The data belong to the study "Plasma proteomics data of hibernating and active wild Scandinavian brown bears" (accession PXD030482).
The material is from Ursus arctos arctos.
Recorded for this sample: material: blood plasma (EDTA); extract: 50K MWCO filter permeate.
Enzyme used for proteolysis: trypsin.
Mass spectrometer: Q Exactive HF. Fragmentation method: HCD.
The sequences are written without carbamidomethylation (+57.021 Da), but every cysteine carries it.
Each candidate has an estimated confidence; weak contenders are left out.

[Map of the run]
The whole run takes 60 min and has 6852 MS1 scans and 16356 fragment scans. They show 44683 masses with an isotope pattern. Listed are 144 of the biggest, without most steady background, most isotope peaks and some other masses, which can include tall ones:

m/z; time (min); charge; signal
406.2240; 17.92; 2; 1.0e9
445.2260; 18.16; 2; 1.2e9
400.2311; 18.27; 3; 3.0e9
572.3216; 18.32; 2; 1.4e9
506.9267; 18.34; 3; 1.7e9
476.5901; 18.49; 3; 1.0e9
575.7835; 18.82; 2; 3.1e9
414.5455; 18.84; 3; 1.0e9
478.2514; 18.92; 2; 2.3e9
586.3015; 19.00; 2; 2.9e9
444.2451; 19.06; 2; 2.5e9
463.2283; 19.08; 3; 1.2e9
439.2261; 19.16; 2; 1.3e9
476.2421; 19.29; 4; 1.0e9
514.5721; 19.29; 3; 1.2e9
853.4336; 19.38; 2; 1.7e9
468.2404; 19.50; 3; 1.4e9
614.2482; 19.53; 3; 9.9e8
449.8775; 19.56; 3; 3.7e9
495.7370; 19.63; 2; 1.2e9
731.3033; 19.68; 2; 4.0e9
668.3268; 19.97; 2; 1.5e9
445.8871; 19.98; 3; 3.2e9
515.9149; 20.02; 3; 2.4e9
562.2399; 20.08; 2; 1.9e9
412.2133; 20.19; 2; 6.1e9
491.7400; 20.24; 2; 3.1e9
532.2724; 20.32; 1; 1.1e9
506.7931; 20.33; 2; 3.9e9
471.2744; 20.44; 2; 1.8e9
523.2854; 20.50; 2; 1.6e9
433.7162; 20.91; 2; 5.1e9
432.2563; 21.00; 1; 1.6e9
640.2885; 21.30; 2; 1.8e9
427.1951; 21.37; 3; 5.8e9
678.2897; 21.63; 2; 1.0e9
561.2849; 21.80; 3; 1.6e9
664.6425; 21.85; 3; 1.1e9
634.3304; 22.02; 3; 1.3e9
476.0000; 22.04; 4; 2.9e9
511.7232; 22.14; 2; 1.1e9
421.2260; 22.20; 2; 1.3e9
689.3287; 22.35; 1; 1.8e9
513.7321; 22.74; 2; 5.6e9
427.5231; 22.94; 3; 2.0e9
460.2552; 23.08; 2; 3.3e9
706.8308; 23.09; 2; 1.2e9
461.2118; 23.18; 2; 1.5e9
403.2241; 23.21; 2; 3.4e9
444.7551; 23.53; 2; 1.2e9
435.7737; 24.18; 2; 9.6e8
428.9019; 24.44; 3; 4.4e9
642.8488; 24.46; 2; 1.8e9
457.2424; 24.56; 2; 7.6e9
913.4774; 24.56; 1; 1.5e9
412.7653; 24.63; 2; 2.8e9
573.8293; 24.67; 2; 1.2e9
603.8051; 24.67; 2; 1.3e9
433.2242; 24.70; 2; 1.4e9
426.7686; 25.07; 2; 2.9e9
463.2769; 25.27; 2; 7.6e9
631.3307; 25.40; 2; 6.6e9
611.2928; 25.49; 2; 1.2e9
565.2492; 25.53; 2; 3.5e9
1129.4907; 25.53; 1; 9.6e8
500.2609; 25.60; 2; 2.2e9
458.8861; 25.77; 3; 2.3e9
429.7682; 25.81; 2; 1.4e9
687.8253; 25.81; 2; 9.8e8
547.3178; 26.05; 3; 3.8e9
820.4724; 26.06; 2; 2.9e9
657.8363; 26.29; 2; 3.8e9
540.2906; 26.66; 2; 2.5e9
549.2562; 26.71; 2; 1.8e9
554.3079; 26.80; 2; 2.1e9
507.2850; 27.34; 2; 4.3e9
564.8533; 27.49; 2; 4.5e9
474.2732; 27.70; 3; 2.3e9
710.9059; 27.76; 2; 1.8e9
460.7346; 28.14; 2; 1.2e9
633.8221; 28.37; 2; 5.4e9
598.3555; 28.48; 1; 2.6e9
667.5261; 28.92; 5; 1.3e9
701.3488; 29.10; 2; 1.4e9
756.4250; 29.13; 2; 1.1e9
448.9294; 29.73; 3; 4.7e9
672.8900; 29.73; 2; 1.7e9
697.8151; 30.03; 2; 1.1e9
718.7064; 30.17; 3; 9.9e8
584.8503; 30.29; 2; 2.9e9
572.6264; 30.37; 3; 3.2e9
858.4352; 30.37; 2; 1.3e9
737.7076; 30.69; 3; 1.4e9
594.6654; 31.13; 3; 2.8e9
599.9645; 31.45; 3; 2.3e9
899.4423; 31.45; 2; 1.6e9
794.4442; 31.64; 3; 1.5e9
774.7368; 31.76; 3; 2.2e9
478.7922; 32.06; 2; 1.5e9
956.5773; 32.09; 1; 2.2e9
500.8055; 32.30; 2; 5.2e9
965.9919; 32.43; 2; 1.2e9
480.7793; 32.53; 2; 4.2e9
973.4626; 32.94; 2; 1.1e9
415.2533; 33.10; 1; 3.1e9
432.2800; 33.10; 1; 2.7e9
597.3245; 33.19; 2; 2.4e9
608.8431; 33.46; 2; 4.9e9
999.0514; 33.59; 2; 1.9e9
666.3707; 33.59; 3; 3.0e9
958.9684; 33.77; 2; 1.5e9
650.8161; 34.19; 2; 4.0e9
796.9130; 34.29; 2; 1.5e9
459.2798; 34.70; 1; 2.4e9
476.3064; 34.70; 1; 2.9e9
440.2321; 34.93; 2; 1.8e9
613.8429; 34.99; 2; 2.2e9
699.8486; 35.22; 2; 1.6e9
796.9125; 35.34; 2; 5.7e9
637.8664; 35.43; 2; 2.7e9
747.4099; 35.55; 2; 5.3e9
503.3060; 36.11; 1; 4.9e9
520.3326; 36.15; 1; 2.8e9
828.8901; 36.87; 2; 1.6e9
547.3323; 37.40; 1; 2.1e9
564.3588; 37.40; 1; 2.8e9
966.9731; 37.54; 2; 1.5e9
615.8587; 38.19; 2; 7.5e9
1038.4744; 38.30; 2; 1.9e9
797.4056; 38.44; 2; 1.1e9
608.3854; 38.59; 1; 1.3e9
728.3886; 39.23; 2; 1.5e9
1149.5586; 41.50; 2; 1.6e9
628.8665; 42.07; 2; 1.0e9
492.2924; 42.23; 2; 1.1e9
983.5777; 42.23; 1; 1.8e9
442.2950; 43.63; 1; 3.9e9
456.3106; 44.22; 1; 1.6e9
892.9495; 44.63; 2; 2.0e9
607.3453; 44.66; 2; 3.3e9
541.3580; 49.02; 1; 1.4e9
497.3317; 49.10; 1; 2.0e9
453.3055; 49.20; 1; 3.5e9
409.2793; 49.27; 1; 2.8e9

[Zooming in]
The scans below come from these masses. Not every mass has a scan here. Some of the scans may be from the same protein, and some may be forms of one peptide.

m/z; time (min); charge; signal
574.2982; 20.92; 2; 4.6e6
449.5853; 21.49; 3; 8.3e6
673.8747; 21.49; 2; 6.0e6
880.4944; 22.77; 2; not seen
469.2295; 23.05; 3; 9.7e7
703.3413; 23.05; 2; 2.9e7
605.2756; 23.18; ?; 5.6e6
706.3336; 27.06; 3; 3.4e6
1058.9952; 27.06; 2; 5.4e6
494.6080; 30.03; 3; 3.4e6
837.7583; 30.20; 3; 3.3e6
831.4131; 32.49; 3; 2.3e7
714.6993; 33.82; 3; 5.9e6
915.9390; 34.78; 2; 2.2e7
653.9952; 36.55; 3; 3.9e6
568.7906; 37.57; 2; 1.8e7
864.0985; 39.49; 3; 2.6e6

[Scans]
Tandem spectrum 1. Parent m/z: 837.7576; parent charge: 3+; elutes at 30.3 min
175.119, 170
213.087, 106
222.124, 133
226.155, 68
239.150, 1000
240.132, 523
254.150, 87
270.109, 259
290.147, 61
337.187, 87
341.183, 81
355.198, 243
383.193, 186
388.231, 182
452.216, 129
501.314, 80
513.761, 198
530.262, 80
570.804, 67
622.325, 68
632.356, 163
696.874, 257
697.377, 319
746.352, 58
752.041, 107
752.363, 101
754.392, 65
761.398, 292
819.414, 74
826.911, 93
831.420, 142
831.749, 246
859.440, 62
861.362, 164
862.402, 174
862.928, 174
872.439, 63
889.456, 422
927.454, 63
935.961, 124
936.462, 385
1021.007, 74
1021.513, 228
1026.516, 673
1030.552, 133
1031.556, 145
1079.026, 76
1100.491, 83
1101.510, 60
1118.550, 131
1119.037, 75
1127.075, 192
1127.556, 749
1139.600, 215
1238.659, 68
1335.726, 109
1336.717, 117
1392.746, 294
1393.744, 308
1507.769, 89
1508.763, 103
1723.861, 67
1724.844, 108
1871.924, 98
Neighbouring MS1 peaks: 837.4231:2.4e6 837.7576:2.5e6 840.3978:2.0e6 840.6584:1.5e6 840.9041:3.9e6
Assignment: QKPDGIFSEDGPVIHQEMIGGVR as its M+2 isotope
How sure: confident, 98%
From: Complement C3 (C3, A0A8M1FPW0, Ursus maritimus)
Assigned peaks: {"b(2)-H2O": 239.15, "y(9)": 1026.52, "b(2)-NH3": 240.13, "y(8)": 889.46, "y(17)++ isotope": 936.46, "y(13)++ isotope": 697.38, "y(13) isotope": 1393.74, "y(13)": 1392.75, "y(7)": 761.40, "PDG internal": 270.11, "y(13)++": 696.87, "precursor-NH3+++ isotope": 831.75, "y(19)++ isotope": 1021.51, "y(10)": 1139.60, "y(9)++": 513.76, "PDGI internal": 383.19, "y(4)": 388.23, "y(1)": 175.12, "y(6)": 632.36, "precursor-NH3+++": 831.42, "b(21)++": 1118.55, "b(4)-NH3": 452.22, "y(17)++": 935.96, "y(12)": 1335.73, "PD internal": 213.09, "y(14) isotope": 1508.76, "y(14)": 1507.77, "GPV internal": 254.15, "b(3)-NH3": 337.19, "b(10)-NH3": 1100.49, "KPD internal": 341.18, "PDGIF internal": 530.26, "y(5)": 501.31, "y(19)++": 1021.01, "KP internal": 226.16, "b(6)-NH3": 622.33, "y(11)": 1238.66, "y(14)++": 754.39, "y(17)-NH3++": 927.45, "y(8)-NH3": 872.44}

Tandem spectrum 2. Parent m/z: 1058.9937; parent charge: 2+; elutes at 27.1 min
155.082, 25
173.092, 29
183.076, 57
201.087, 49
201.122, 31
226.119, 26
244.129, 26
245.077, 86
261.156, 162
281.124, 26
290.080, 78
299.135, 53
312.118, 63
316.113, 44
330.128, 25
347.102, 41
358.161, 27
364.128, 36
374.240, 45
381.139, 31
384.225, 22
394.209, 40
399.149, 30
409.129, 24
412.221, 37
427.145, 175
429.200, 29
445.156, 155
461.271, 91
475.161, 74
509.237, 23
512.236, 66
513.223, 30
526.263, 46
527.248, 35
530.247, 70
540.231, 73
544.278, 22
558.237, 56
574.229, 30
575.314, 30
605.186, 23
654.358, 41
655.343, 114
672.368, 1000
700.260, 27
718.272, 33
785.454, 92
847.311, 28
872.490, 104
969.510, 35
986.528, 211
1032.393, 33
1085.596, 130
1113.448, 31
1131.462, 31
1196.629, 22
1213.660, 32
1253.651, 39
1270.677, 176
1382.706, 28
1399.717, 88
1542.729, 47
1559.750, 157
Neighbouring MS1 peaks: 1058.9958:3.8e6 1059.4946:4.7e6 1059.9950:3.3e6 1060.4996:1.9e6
Assignment: EAEDICEGQVNSLPNSINK
How sure: confident, 99%
From: Complement C3 (C3, A0A8M1FPW0, Ursus maritimus)
Assigned peaks: {"y(6)": 672.37, "y(9)": 986.53, "y(12)": 1270.68, "b(4)-H2O": 427.15, "y(2)": 261.16, "y(14)": 1559.75, "b(4)": 445.16, "y(10)": 1085.60, "y(6)-NH3": 655.34, "y(8)": 872.49, "y(7)": 785.45, "y(4)": 461.27, "y(13)": 1399.72, "ED internal": 245.08, "CE internal": 290.08, "CEGQ internal": 475.16, "b(5)-H2O": 540.23, "a(5)": 530.25, "b(3)-H2O": 312.12, "b(2)-H2O": 183.08, "b(5)": 558.24, "PNS internal": 299.14, "b(2)": 201.09, "y(14)-NH3": 1542.73, "PNSIN internal": 526.26, "y(3)": 374.24, "AED internal": 316.11, "y(6)-H2O": 654.36, "CEG internal": 347.10, "y(12)-NH3": 1253.65, "NSLP internal": 412.22, "b(9)": 1032.39, "b(6)": 718.27, "y(11)": 1213.66, "b(10)": 1131.46, "SL internal": 201.12, "b(10)-H2O": 1113.45, "y(5)": 575.31, "a(2)": 173.09, "AEDI internal": 429.20, "b(7)": 847.31, "EDI internal": 358.16, "b(6)-H2O": 700.26, "PNS-H2O internal": 281.12, "y(2)-NH3": 244.13, "b(3)": 330.13, "y(11)-NH3": 1196.63}

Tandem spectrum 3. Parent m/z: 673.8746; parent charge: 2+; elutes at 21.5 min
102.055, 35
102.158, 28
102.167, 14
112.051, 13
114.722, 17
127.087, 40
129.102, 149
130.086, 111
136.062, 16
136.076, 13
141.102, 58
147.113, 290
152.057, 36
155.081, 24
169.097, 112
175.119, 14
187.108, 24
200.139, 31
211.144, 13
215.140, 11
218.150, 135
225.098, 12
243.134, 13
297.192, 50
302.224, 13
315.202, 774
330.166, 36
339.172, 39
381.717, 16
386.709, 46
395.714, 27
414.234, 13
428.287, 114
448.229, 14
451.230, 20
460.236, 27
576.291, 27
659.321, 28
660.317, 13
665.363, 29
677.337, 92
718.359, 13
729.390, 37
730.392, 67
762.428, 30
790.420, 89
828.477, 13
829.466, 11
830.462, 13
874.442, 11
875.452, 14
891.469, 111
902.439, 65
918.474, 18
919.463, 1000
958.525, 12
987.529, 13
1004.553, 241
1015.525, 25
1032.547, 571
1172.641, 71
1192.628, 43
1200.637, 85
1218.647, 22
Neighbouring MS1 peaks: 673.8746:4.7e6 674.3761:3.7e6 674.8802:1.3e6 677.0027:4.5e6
Assignment: RYQQTIEIPAK
How sure: confident, 99%
From: Complement C3 (C3, A0A8M1FPW0, Ursus maritimus)
Assigned peaks: {"b(7)": 919.46, "y(3)": 315.20, "b(8)": 1032.55, "y(1)": 147.11, "a(8)": 1004.55, "y(1)-H2O": 129.10, "y(2)": 218.15, "y(4)": 428.29, "PA internal": 169.10, "y(1)-NH3": 130.09, "a(7)": 891.47, "b(5)": 677.34, "b(6)": 790.42, "b(10)": 1200.64, "y(10)-H2O": 1172.64, "b(7)-NH3": 902.44, "PA-CO internal": 141.10, "y(3)-H2O": 297.19, "b(6)-H2O++": 386.71, "b(5)++": 339.17, "b(5)-H2O++": 330.17, "E immonium": 102.06, "y(2)-H2O": 200.14, "a(6)": 762.43, "precursor-NH3++": 665.36, "b(5)-H2O": 659.32, "b(6)++": 395.71, "b(7)++": 460.24, "b(4)": 576.29, "b(8)-NH3": 1015.53, "b(7)-H2O++": 451.23, "b(3)": 448.23, "IE internal": 243.13, "IP internal": 211.14, "b(5)-NH3": 660.32, "Y immonium": 136.08, "TI internal": 215.14}

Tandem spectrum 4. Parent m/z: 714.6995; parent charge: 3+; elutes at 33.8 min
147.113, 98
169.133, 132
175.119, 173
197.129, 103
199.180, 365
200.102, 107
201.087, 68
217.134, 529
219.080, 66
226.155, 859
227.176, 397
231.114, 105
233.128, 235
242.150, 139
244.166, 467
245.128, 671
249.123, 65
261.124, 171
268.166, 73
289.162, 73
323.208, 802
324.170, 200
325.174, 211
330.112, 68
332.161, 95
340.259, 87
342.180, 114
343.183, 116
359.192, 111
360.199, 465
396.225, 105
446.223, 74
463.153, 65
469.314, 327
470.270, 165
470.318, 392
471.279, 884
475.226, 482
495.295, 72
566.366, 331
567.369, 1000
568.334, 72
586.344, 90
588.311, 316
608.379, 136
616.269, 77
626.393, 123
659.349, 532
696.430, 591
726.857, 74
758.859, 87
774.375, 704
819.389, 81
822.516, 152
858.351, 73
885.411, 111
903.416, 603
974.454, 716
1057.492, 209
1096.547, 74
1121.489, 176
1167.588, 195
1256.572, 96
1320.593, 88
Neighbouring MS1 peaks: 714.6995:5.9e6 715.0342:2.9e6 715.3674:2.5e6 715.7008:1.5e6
Assignment: ILLQGTPVAQM[+15.9949]AEDAIDANR
How sure: confident, 99%
From: Complement C3 (C3, A0A8M1FPW0, Ursus maritimus)
Assigned peaks: {"y(9)": 974.45, "y(7)": 774.38, "y(8)": 903.42, "y(6)": 659.35, "y(4)": 475.23, "y(3)": 360.20, "b(2)": 227.18, "a(2)": 199.18, "y(5)": 588.31, "y(10)-CH4SO": 1057.49, "y(10)": 1121.49, "y(1)": 175.12, "b(8)": 822.52, "b(6)-H2O": 608.38, "b(6)": 626.39, "y(8)-H2O": 885.41, "PVAQ internal": 396.23, "y(12)": 1320.59, "b(3)": 340.26, "y(14)++": 758.86, "y(11)-H2O++": 616.27, "y(14)-CH4SO++": 726.86, "y(2)": 289.16, "PVA internal": 268.17, "M[+15.9949]AED internal": 463.15}

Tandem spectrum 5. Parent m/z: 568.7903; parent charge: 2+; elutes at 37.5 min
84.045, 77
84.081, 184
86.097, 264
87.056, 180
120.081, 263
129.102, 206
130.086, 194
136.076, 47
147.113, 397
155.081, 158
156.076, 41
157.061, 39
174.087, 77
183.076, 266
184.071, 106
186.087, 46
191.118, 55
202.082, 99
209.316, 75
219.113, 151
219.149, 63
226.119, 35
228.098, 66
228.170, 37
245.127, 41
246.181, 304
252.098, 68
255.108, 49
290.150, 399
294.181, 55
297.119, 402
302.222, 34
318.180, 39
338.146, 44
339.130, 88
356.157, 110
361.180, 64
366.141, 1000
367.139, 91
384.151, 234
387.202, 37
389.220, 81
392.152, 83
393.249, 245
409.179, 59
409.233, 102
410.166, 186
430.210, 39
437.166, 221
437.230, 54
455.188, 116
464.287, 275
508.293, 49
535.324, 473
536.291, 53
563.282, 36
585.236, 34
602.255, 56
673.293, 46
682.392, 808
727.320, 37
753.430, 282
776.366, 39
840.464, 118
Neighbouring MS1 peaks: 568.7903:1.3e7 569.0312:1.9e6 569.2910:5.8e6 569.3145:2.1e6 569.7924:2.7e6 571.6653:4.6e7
Assignment: [-17.0265]-QANSAFAAFVK
How sure: confident, 99%
From: Complement C3 (C3, A0A8M1FPW0, Ursus maritimus)
Assigned peaks: {"b(4)-H2O": 366.14, "y(6)": 682.39, "y(5)": 535.32, "b(3)": 297.12, "AFA internal": 290.15, "y(1)": 147.11, "y(2)": 246.18, "y(7)": 753.43, "y(4)": 464.29, "b(2)": 183.08, "F immonium": 120.08, "y(3)": 393.25, "b(4)": 384.15, "y(1)-H2O": 129.10, "y(1)-NH3": 130.09, "K-NH3 immonium": 84.08, "N immonium": 87.06, "a(2)": 155.08, "AF internal": 219.11, "y(8)": 840.46, "b(5)": 455.19, "a(4)": 356.16, "NS-H2O internal": 184.07, "NS internal": 202.08, "AAFV internal": 389.22, "NS-CO internal": 174.09, "a(1)": 84.05, "b(6)": 602.26, "AF-CO internal": 191.12, "b(7)": 673.29, "AN internal": 186.09, "AFV internal": 318.18, "y(2)-H2O": 228.17, "b(6)-NH3": 585.24}

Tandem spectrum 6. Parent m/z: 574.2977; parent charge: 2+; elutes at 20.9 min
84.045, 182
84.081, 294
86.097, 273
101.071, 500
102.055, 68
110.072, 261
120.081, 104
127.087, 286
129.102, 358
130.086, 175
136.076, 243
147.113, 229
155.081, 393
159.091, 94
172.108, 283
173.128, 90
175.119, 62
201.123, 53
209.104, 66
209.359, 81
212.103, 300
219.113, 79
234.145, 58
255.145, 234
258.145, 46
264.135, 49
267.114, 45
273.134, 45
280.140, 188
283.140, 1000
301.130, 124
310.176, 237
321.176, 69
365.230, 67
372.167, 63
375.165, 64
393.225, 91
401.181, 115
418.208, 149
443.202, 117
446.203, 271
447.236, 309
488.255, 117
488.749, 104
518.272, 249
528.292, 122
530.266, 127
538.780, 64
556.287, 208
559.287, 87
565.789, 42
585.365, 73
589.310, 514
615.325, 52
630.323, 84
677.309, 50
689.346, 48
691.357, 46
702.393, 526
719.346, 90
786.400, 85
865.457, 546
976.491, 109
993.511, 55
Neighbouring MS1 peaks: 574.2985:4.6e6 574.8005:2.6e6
Assignment: [+26.0157]-AGQYLAAHYK
How sure: leaning, 70%
Other candidates: another sequence or form - doubtful, 30%
From: Complement C3 (C3, A0A8M1FPW0, Ursus maritimus), if the peptide is right
Assigned peaks: {"b(3)": 283.14, "y(7)": 865.46, "y(6)": 702.39, "y(5)": 589.31, "Q immonium": 101.07, "b(2)": 155.08, "y(1)-H2O": 129.10, "y(3)": 447.24, "K-NH3 immonium": 84.08, "a(2)": 127.09, "L/I immonium": 86.10, "b(4)": 446.20, "H immonium": 110.07, "y(4)": 518.27, "Y immonium": 136.08, "y(2)": 310.18, "a(3)": 255.15, "y(1)": 147.11, "AAH internal": 280.14, "Q-NH3 immonium": 84.05, "y(1)-NH3": 130.09, "a(4)": 418.21, "HY internal": 301.13, "AAHY internal": 443.20, "y(8)-NH3": 976.49, "y(8)-NH3++": 488.75, "LAAH internal": 393.23, "b(5)": 559.29, "b(6)": 630.32, "AH internal": 209.10, "AHY internal": 372.17, "y(8)": 993.51, "HY-CO internal": 273.13, "precursor-NH3++": 565.79}

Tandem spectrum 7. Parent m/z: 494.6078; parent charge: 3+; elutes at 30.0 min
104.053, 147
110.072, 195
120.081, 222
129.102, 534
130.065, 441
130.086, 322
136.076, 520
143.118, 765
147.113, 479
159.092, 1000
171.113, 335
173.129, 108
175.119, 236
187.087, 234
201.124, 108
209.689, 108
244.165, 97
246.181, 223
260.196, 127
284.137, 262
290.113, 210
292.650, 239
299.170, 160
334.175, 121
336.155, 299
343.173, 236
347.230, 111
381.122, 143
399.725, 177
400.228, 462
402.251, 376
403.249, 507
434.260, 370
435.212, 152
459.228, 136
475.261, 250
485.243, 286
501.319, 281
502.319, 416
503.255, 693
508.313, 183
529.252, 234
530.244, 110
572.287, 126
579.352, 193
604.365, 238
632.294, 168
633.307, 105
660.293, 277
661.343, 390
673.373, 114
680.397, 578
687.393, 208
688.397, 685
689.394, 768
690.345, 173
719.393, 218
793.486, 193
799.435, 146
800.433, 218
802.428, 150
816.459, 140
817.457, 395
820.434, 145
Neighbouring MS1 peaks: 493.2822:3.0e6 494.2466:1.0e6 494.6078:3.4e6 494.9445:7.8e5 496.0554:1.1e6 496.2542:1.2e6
Assignment: RASSTWLTAYVVK
How sure: confident, 99%
From: Complement C3 (C3, A0A8M1FPW0, Ursus maritimus)
Assigned peaks: {"W immonium": 159.09, "b(5)": 503.26, "y(6)": 680.40, "y(1)-H2O": 129.10, "Y immonium": 136.08, "y(1)": 147.11, "y(1)-NH3": 130.09, "TAY internal": 336.16, "b(5)-H2O": 485.24, "a(5)": 475.26, "y(2)": 246.18, "y(5)": 579.35, "y(7)": 793.49, "y(4)": 508.31, "b(7)": 802.43, "AYV internal": 334.18, "y(3)++": 173.13}
Probably mixed in: ARDWMTDGISSLK/3 at m/z 493.91, with y(2) 260.20, b(3) 343.17, y(3) 347.23, y(4) 434.26, b(4) 529.25, y(6) 604.37, b(5) 660.29, y(7) 719.39

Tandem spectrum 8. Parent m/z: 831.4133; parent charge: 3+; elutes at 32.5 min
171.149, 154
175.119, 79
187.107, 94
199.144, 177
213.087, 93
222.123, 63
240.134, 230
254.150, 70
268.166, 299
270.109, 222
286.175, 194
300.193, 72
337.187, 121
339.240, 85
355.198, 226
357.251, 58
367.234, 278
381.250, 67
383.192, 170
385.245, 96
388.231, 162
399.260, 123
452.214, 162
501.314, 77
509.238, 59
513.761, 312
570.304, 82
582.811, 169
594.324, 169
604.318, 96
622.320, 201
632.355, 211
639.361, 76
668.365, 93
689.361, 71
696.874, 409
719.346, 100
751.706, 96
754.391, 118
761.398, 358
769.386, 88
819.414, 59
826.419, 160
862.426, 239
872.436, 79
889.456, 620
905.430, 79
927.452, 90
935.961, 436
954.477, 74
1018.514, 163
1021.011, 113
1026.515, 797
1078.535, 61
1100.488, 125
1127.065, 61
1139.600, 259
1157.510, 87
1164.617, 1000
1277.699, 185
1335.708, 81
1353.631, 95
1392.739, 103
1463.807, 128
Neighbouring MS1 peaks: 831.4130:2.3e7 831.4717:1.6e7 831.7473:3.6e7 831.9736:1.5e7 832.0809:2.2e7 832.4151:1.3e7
Assignment: [-17.0265]-QKPDGIFSEDGPVIHQEMIGGVR
How sure: confident, 99%
From: Complement C3 (C3, A0A8M1FPW0, Ursus maritimus)
Assigned peaks: {"y(9)": 1026.52, "y(8)": 889.46, "y(17)++": 935.96, "y(13)++": 696.87, "y(7)": 761.40, "y(9)++": 513.76, "GPVI internal": 367.23, "y(10)": 1139.60, "y(16)++": 862.43, "b(2)": 240.13, "PDG internal": 270.11, "y(6)": 632.36, "b(6)": 622.32, "PDGI internal": 383.19, "a(6)": 594.32, "b(4)": 452.21, "y(4)": 388.23, "b(10)": 1100.49, "b(3)": 337.19, "y(14)++": 754.39, "y(19)++": 1021.01, "y(13)": 1392.74, "y(21)+++": 751.71, "b(13)": 1353.63, "y(12)++": 668.37, "PD internal": 213.09, "y(17)-NH3++": 927.45, "b(7)": 769.39, "b(11)": 1157.51, "y(10)++": 570.30, "y(1)": 175.12, "y(8)-NH3": 872.44, "y(5)": 501.31, "GPV internal": 254.15, "b(2)-H2O": 222.12, "y(20)++": 1078.54, "b(5)": 509.24}

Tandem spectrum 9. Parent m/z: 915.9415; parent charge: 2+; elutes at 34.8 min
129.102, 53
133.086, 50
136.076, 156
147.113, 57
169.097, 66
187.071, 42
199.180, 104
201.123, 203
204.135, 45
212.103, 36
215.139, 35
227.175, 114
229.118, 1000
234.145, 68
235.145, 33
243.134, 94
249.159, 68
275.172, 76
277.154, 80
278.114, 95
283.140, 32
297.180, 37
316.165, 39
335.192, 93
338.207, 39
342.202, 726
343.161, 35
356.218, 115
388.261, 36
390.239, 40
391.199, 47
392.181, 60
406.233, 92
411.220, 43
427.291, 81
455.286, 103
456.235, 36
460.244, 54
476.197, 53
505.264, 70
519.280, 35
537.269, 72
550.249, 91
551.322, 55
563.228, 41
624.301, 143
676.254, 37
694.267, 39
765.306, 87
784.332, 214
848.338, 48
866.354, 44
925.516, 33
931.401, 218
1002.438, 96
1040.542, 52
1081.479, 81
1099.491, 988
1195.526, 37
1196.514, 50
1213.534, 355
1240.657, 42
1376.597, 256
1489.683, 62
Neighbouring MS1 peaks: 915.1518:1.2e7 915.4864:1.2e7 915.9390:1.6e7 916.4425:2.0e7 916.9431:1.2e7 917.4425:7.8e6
Assignment: VELLYNPAFCSMATSK
How sure: confident, 99%
From: Complement C3 (C3, A0A8M1FPW0, Ursus maritimus)
Assigned peaks: {"b(2)": 229.12, "y(10)": 1099.49, "b(3)": 342.20, "y(11)": 1213.53, "y(12)": 1376.60, "y(8)": 931.40, "y(7)": 784.33, "a(2)": 201.12, "Y immonium": 136.08, "y(6)": 624.30, "ELL internal": 356.22, "LL internal": 227.18, "LL-CO internal": 199.18, "b(4)": 455.29, "y(9)": 1002.44, "YN internal": 278.11, "EL internal": 243.13, "y(3)": 335.19, "y(4)": 406.23, "y(10)++": 550.25, "y(10)-H2O": 1081.48, "a(4)": 427.29, "LY internal": 277.15, "y(5)": 537.27, "y(2)": 234.15, "LY-CO internal": 249.16, "PA internal": 169.10, "y(13)": 1489.68, "y(1)": 147.11, "y(1)-H2O": 129.10, "PAFC internal": 476.20, "y(11)-NH3": 1196.51, "LYN internal": 391.20, "PAFCS internal": 563.23, "LLY internal": 390.24, "ELL-H2O internal": 338.21, "PAFCSM internal": 694.27, "PAF internal": 316.17, "y(11)-H2O": 1195.53, "NP internal": 212.10, "EL-CO internal": 215.14, "ELLY internal": 519.28, "NPA internal": 283.14}

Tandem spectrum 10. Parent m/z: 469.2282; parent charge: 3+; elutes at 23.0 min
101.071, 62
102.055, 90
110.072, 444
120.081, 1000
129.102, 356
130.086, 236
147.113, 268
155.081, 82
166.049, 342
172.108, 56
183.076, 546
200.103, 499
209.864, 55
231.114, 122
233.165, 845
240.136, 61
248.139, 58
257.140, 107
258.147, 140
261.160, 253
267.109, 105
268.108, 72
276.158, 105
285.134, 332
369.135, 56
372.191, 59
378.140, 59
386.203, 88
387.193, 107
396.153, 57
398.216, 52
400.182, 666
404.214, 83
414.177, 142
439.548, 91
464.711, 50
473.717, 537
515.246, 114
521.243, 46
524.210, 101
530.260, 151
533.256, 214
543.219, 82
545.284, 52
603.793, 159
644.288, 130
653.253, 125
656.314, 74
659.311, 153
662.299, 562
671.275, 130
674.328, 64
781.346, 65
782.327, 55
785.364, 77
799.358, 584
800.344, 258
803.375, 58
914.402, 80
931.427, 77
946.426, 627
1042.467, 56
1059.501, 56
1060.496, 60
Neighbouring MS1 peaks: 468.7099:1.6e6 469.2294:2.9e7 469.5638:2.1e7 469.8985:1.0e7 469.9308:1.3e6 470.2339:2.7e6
Assignment: AQFIFHEEQEK
How sure: confident, 99%
From: Complement C3 (C3, A0A8M1FPW0, Ursus maritimus)
Assigned peaks: {"F immonium": 120.08, "FI-CO internal": 233.17, "y(6)++": 400.18, "y(7)": 946.43, "y(6)": 799.36, "y(5)": 662.30, "b(2)-NH3": 183.08, "y(7)++": 473.72, "b(2)": 200.10, "H immonium": 110.07, "y(1)-H2O": 129.10, "FH internal": 285.13, "y(1)": 147.11, "FI internal": 261.16, "y(1)-NH3": 130.09, "y(4)": 533.26, "y(9)++": 603.79, "y(10)-NH3++": 659.31, "y(8)++": 530.26, "FHE internal": 414.18, "y(2)-H2O": 258.15, "y(5)-H2O": 644.29, "y(4)-H2O": 515.25, "FH-CO internal": 257.14, "y(2)": 276.16, "HE internal": 267.11, "HEEQ internal": 524.21, "E immonium": 102.06, "y(3)-H2O": 386.20, "y(3)": 404.21, "FHEE internal": 543.22, "y(6)-H2O": 781.35, "Q immonium": 101.07, "y(8) isotope": 1060.50, "HEE-H2O internal": 378.14, "HEE internal": 396.15, "y(8)": 1059.50, "a(2)": 172.11, "y(6)-NH3": 782.33, "FIFH internal": 545.28, "IFH internal": 398.22, "y(7)-H2O++": 464.71}

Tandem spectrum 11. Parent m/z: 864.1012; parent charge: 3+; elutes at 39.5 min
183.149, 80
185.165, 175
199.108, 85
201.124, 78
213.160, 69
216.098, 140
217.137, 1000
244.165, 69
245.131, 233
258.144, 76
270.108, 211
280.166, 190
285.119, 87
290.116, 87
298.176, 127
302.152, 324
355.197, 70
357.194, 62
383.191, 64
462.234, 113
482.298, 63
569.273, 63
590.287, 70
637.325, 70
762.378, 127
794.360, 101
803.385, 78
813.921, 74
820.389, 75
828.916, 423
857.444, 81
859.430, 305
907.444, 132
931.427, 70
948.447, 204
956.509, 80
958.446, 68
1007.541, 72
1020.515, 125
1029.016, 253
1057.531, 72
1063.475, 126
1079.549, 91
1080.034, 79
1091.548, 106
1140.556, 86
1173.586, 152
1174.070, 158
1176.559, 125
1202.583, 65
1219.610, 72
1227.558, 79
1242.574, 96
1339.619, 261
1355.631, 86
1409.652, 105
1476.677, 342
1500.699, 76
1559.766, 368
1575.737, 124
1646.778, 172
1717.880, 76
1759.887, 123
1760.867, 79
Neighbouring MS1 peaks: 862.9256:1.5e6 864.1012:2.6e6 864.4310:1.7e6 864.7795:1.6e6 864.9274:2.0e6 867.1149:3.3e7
Assignment: MIGMTPTVIAVHYLDQTEQWEK
How sure: fairly confident, 90%
From: Complement C3 (C3, A0A8M1FPW0, Ursus maritimus)
Assigned peaks: {"a(2)": 217.14, "y(11)": 1476.68, "b(3)": 302.15, "y(10)": 1339.62, "y(17)++": 1029.02, "b(2)": 245.13, "y(7)": 948.45, "PTV-H2O internal": 280.17, "VI-CO internal": 185.17, "y(13)": 1646.78, "y(20)++": 1173.59, "PTV internal": 298.18, "y(8)": 1063.48, "y(17)-NH3++": 1020.52, "y(9)": 1176.56, "y(12)": 1575.74, "y(14)": 1759.89, "y(3)": 462.23, "y(18)++": 1079.55, "GMT internal": 290.12, "TP internal": 199.11, "TV internal": 201.12, "y(2)-H2O": 258.14, "y(6)": 820.39, "y(4)": 590.29, "y(7)-NH3": 931.43, "VI internal": 213.16, "PTVIA internal": 482.30}

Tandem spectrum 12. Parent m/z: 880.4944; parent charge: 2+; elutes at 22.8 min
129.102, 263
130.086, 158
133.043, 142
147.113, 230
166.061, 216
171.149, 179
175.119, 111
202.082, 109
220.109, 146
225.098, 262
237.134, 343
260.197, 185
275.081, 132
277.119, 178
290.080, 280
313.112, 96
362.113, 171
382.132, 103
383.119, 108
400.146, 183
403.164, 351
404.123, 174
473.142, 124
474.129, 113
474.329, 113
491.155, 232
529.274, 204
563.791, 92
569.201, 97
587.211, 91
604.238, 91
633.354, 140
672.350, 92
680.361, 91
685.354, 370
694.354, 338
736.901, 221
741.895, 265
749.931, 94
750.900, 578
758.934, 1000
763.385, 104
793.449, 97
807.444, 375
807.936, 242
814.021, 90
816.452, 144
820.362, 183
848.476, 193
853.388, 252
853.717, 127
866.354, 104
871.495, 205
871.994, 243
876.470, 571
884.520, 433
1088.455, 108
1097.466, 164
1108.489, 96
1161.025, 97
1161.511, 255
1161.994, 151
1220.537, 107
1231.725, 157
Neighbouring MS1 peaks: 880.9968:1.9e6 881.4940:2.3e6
Assignment: KDERPHLPGQQTILK
How sure: confident, 99%
From: Complement C3 (C3, A0A8M1FPW0, Ursus maritimus)
Assigned peaks: {"y(13)++": 758.93, "b(13)++": 750.90, "b(7)": 876.47, "y(8)": 884.52, "b(14)++": 807.44, "b(12)-H2O++": 685.35, "b(12)++": 694.35, "b(13)-H2O++": 741.90, "y(1)-H2O": 129.10, "precursor-H2O++ isotope": 871.99, "y(14)-NH3++": 807.94, "y(1)": 147.11, "precursor-H2O++": 871.50, "b(4)": 529.27, "a(7)": 848.48, "y(2)": 260.20, "y(1)-NH3": 130.09, "y(11)": 1231.73, "y(14)++": 816.45, "y(4)": 474.33, "b(6)": 763.39, "y(13)-H2O++": 749.93}

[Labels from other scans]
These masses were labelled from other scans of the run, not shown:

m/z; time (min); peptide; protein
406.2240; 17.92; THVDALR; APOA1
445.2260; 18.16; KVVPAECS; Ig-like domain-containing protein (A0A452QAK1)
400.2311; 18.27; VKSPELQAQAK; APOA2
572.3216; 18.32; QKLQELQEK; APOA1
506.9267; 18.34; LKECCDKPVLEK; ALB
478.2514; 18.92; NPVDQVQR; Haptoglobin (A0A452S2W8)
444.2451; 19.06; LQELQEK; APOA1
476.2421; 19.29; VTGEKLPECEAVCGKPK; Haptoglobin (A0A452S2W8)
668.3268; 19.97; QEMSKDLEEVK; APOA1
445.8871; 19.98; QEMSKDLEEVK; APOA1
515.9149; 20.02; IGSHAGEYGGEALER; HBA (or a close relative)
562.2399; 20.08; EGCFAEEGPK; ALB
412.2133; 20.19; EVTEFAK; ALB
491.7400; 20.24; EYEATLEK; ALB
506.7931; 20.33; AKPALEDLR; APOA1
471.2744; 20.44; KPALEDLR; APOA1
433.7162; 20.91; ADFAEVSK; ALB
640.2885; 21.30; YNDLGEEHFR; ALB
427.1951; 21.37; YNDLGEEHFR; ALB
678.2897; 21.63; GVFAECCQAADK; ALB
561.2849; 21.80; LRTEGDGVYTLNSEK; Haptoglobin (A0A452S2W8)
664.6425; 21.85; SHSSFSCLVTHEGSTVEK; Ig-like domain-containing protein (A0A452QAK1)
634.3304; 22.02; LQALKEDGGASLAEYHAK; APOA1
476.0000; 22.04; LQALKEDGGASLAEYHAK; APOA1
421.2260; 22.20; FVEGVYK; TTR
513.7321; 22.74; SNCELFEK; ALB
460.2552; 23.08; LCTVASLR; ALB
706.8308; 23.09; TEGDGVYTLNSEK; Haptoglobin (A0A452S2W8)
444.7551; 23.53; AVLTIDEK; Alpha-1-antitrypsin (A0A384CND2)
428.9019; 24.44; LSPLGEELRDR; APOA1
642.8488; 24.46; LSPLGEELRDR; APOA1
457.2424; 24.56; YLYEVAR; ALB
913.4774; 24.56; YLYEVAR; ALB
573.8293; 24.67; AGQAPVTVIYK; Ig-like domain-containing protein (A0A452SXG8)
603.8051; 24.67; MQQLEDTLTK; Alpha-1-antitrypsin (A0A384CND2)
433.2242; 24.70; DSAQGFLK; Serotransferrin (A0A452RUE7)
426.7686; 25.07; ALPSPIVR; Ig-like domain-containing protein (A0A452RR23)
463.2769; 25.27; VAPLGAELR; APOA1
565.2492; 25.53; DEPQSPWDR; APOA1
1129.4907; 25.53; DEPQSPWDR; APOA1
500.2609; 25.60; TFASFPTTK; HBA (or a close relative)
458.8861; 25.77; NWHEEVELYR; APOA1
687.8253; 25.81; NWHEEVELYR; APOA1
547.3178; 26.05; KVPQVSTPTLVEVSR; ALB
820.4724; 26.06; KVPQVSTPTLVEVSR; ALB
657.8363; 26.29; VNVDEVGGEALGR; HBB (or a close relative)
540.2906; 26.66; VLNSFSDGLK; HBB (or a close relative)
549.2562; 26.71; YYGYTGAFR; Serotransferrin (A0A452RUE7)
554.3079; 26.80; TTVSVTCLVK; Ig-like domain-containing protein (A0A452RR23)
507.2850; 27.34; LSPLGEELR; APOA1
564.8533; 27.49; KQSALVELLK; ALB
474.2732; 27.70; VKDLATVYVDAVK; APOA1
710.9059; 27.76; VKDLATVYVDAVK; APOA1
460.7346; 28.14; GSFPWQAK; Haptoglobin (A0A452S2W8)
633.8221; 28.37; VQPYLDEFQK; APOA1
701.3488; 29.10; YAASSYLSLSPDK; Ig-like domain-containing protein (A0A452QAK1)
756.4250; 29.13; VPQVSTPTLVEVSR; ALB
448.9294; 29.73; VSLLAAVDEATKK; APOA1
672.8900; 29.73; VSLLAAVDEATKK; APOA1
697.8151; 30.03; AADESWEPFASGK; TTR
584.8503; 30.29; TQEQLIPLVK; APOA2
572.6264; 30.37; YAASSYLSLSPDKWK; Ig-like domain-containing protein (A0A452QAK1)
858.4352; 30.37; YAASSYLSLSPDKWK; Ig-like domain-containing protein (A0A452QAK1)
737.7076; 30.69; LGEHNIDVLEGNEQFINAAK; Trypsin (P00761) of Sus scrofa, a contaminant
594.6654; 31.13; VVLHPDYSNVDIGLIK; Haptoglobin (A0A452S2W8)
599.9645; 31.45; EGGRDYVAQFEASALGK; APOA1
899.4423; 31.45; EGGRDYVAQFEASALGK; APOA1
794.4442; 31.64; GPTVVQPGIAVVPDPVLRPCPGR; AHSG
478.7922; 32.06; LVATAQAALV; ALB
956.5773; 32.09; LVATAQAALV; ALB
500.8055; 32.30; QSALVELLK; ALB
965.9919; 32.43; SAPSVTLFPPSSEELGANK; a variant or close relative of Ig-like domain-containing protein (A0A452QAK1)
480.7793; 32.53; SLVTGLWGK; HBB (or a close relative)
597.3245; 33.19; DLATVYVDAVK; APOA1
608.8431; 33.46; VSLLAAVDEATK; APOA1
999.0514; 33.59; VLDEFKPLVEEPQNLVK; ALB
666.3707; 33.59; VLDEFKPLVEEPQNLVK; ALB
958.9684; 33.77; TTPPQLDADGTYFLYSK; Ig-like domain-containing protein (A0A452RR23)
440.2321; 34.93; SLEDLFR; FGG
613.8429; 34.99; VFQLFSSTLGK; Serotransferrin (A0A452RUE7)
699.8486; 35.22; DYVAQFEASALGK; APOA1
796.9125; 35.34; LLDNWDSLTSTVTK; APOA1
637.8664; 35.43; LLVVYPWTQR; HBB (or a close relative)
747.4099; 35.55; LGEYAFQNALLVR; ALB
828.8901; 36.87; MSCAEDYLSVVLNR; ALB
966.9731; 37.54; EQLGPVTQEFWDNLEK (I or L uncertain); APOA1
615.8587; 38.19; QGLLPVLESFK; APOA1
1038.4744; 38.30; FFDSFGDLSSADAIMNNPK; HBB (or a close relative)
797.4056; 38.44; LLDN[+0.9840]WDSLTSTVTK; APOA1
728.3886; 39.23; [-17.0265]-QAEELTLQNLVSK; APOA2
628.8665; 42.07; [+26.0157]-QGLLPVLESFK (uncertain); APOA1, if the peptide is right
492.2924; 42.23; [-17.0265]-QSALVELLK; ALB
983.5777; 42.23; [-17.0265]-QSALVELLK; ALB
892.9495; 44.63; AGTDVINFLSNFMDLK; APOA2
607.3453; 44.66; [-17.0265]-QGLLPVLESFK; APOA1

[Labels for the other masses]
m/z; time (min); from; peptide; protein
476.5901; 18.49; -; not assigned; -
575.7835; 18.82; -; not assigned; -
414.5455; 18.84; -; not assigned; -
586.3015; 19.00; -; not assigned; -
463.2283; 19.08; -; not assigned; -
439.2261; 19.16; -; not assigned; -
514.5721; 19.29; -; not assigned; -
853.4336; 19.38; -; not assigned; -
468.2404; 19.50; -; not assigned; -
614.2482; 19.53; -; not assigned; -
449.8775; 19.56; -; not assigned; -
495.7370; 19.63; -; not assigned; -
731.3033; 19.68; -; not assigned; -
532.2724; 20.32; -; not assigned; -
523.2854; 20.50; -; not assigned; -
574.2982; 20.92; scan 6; [+26.0157]-AGQYLAAHYK (uncertain); Complement C3 (A0A8M1FPW0), if the peptide is right
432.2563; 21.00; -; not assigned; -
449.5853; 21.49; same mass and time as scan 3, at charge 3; RYQQTIEIPAK; Complement C3 (A0A8M1FPW0)
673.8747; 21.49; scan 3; RYQQTIEIPAK; Complement C3 (A0A8M1FPW0)
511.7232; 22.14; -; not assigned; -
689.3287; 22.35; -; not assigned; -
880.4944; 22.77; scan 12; KDERPHLPGQQTILK; Complement C3 (A0A8M1FPW0)
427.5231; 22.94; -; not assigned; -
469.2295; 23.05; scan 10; AQFIFHEEQEK; Complement C3 (A0A8M1FPW0)
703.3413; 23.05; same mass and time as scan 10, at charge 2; AQFIFHEEQEK; Complement C3 (A0A8M1FPW0)
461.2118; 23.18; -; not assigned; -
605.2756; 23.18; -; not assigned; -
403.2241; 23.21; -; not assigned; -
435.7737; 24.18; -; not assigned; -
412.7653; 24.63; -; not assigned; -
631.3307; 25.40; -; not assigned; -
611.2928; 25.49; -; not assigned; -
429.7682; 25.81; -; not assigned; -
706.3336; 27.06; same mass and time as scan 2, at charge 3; EAEDICEGQVNSLPNSINK; Complement C3 (A0A8M1FPW0)
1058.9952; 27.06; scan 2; EAEDICEGQVNSLPNSINK; Complement C3 (A0A8M1FPW0)
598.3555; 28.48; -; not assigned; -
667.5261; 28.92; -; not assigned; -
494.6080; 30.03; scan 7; RASSTWLTAYVVK; Complement C3 (A0A8M1FPW0)
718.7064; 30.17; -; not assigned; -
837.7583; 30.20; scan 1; QKPDGIFSEDGPVIHQEMIGGVR as its M+2 isotope; Complement C3 (A0A8M1FPW0)
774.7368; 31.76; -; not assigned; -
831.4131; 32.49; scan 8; [-17.0265]-QKPDGIFSEDGPVIHQEMIGGVR; Complement C3 (A0A8M1FPW0)
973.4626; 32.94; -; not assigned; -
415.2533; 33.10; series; probably an ethoxylated polymer, in a series with steps of C2H4O; -
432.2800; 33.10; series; probably an ethoxylated polymer, in a series with steps of C2H4O; -
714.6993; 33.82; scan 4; ILLQGTPVAQM[+15.9949]AEDAIDANR; Complement C3 (A0A8M1FPW0)
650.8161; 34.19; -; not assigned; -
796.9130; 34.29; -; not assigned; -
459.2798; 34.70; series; probably an ethoxylated polymer, in a series with steps of C2H4O; -
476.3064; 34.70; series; probably an ethoxylated polymer, in a series with steps of C2H4O; -
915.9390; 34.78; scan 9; VELLYNPAFCSMATSK; Complement C3 (A0A8M1FPW0)
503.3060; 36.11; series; probably an ethoxylated polymer, in a series with steps of C2H4O; -
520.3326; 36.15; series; probably an ethoxylated polymer, in a series with steps of C2H4O; -
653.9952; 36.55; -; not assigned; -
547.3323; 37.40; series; probably an ethoxylated polymer, in a series with steps of C2H4O; -
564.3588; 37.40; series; probably an ethoxylated polymer, in a series with steps of C2H4O; -
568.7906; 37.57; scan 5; [-17.0265]-QANSAFAAFVK; Complement C3 (A0A8M1FPW0)
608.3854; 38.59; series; probably an ethoxylated polymer, in a series with steps of C2H4O; -
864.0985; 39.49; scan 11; MIGMTPTVIAVHYLDQTEQWEK; Complement C3 (A0A8M1FPW0)
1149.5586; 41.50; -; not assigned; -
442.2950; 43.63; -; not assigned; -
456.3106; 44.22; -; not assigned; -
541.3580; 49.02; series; probably an ethoxylated polymer, in a series with steps of C2H4O; -
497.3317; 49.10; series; probably an ethoxylated polymer, in a series with steps of C2H4O; -
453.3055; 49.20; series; probably an ethoxylated polymer, in a series with steps of C2H4O; -
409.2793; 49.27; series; probably an ethoxylated polymer, in a series with steps of C2H4O; -

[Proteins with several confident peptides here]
- Scans 1, 2, 3, 4, 5, 7, 8, 9, 10, 11 and 12: 10 peptides of Complement C3 (C3, A0A8M1FPW0, Ursus maritimus). These scans cover residues 569-583, 710-720, 865-880, 882-892, 981-1000, 1016-1037, 1062-1085, 1113-1135 and 1154-1172 of its 1663 residues. Scan 6 may belong here too.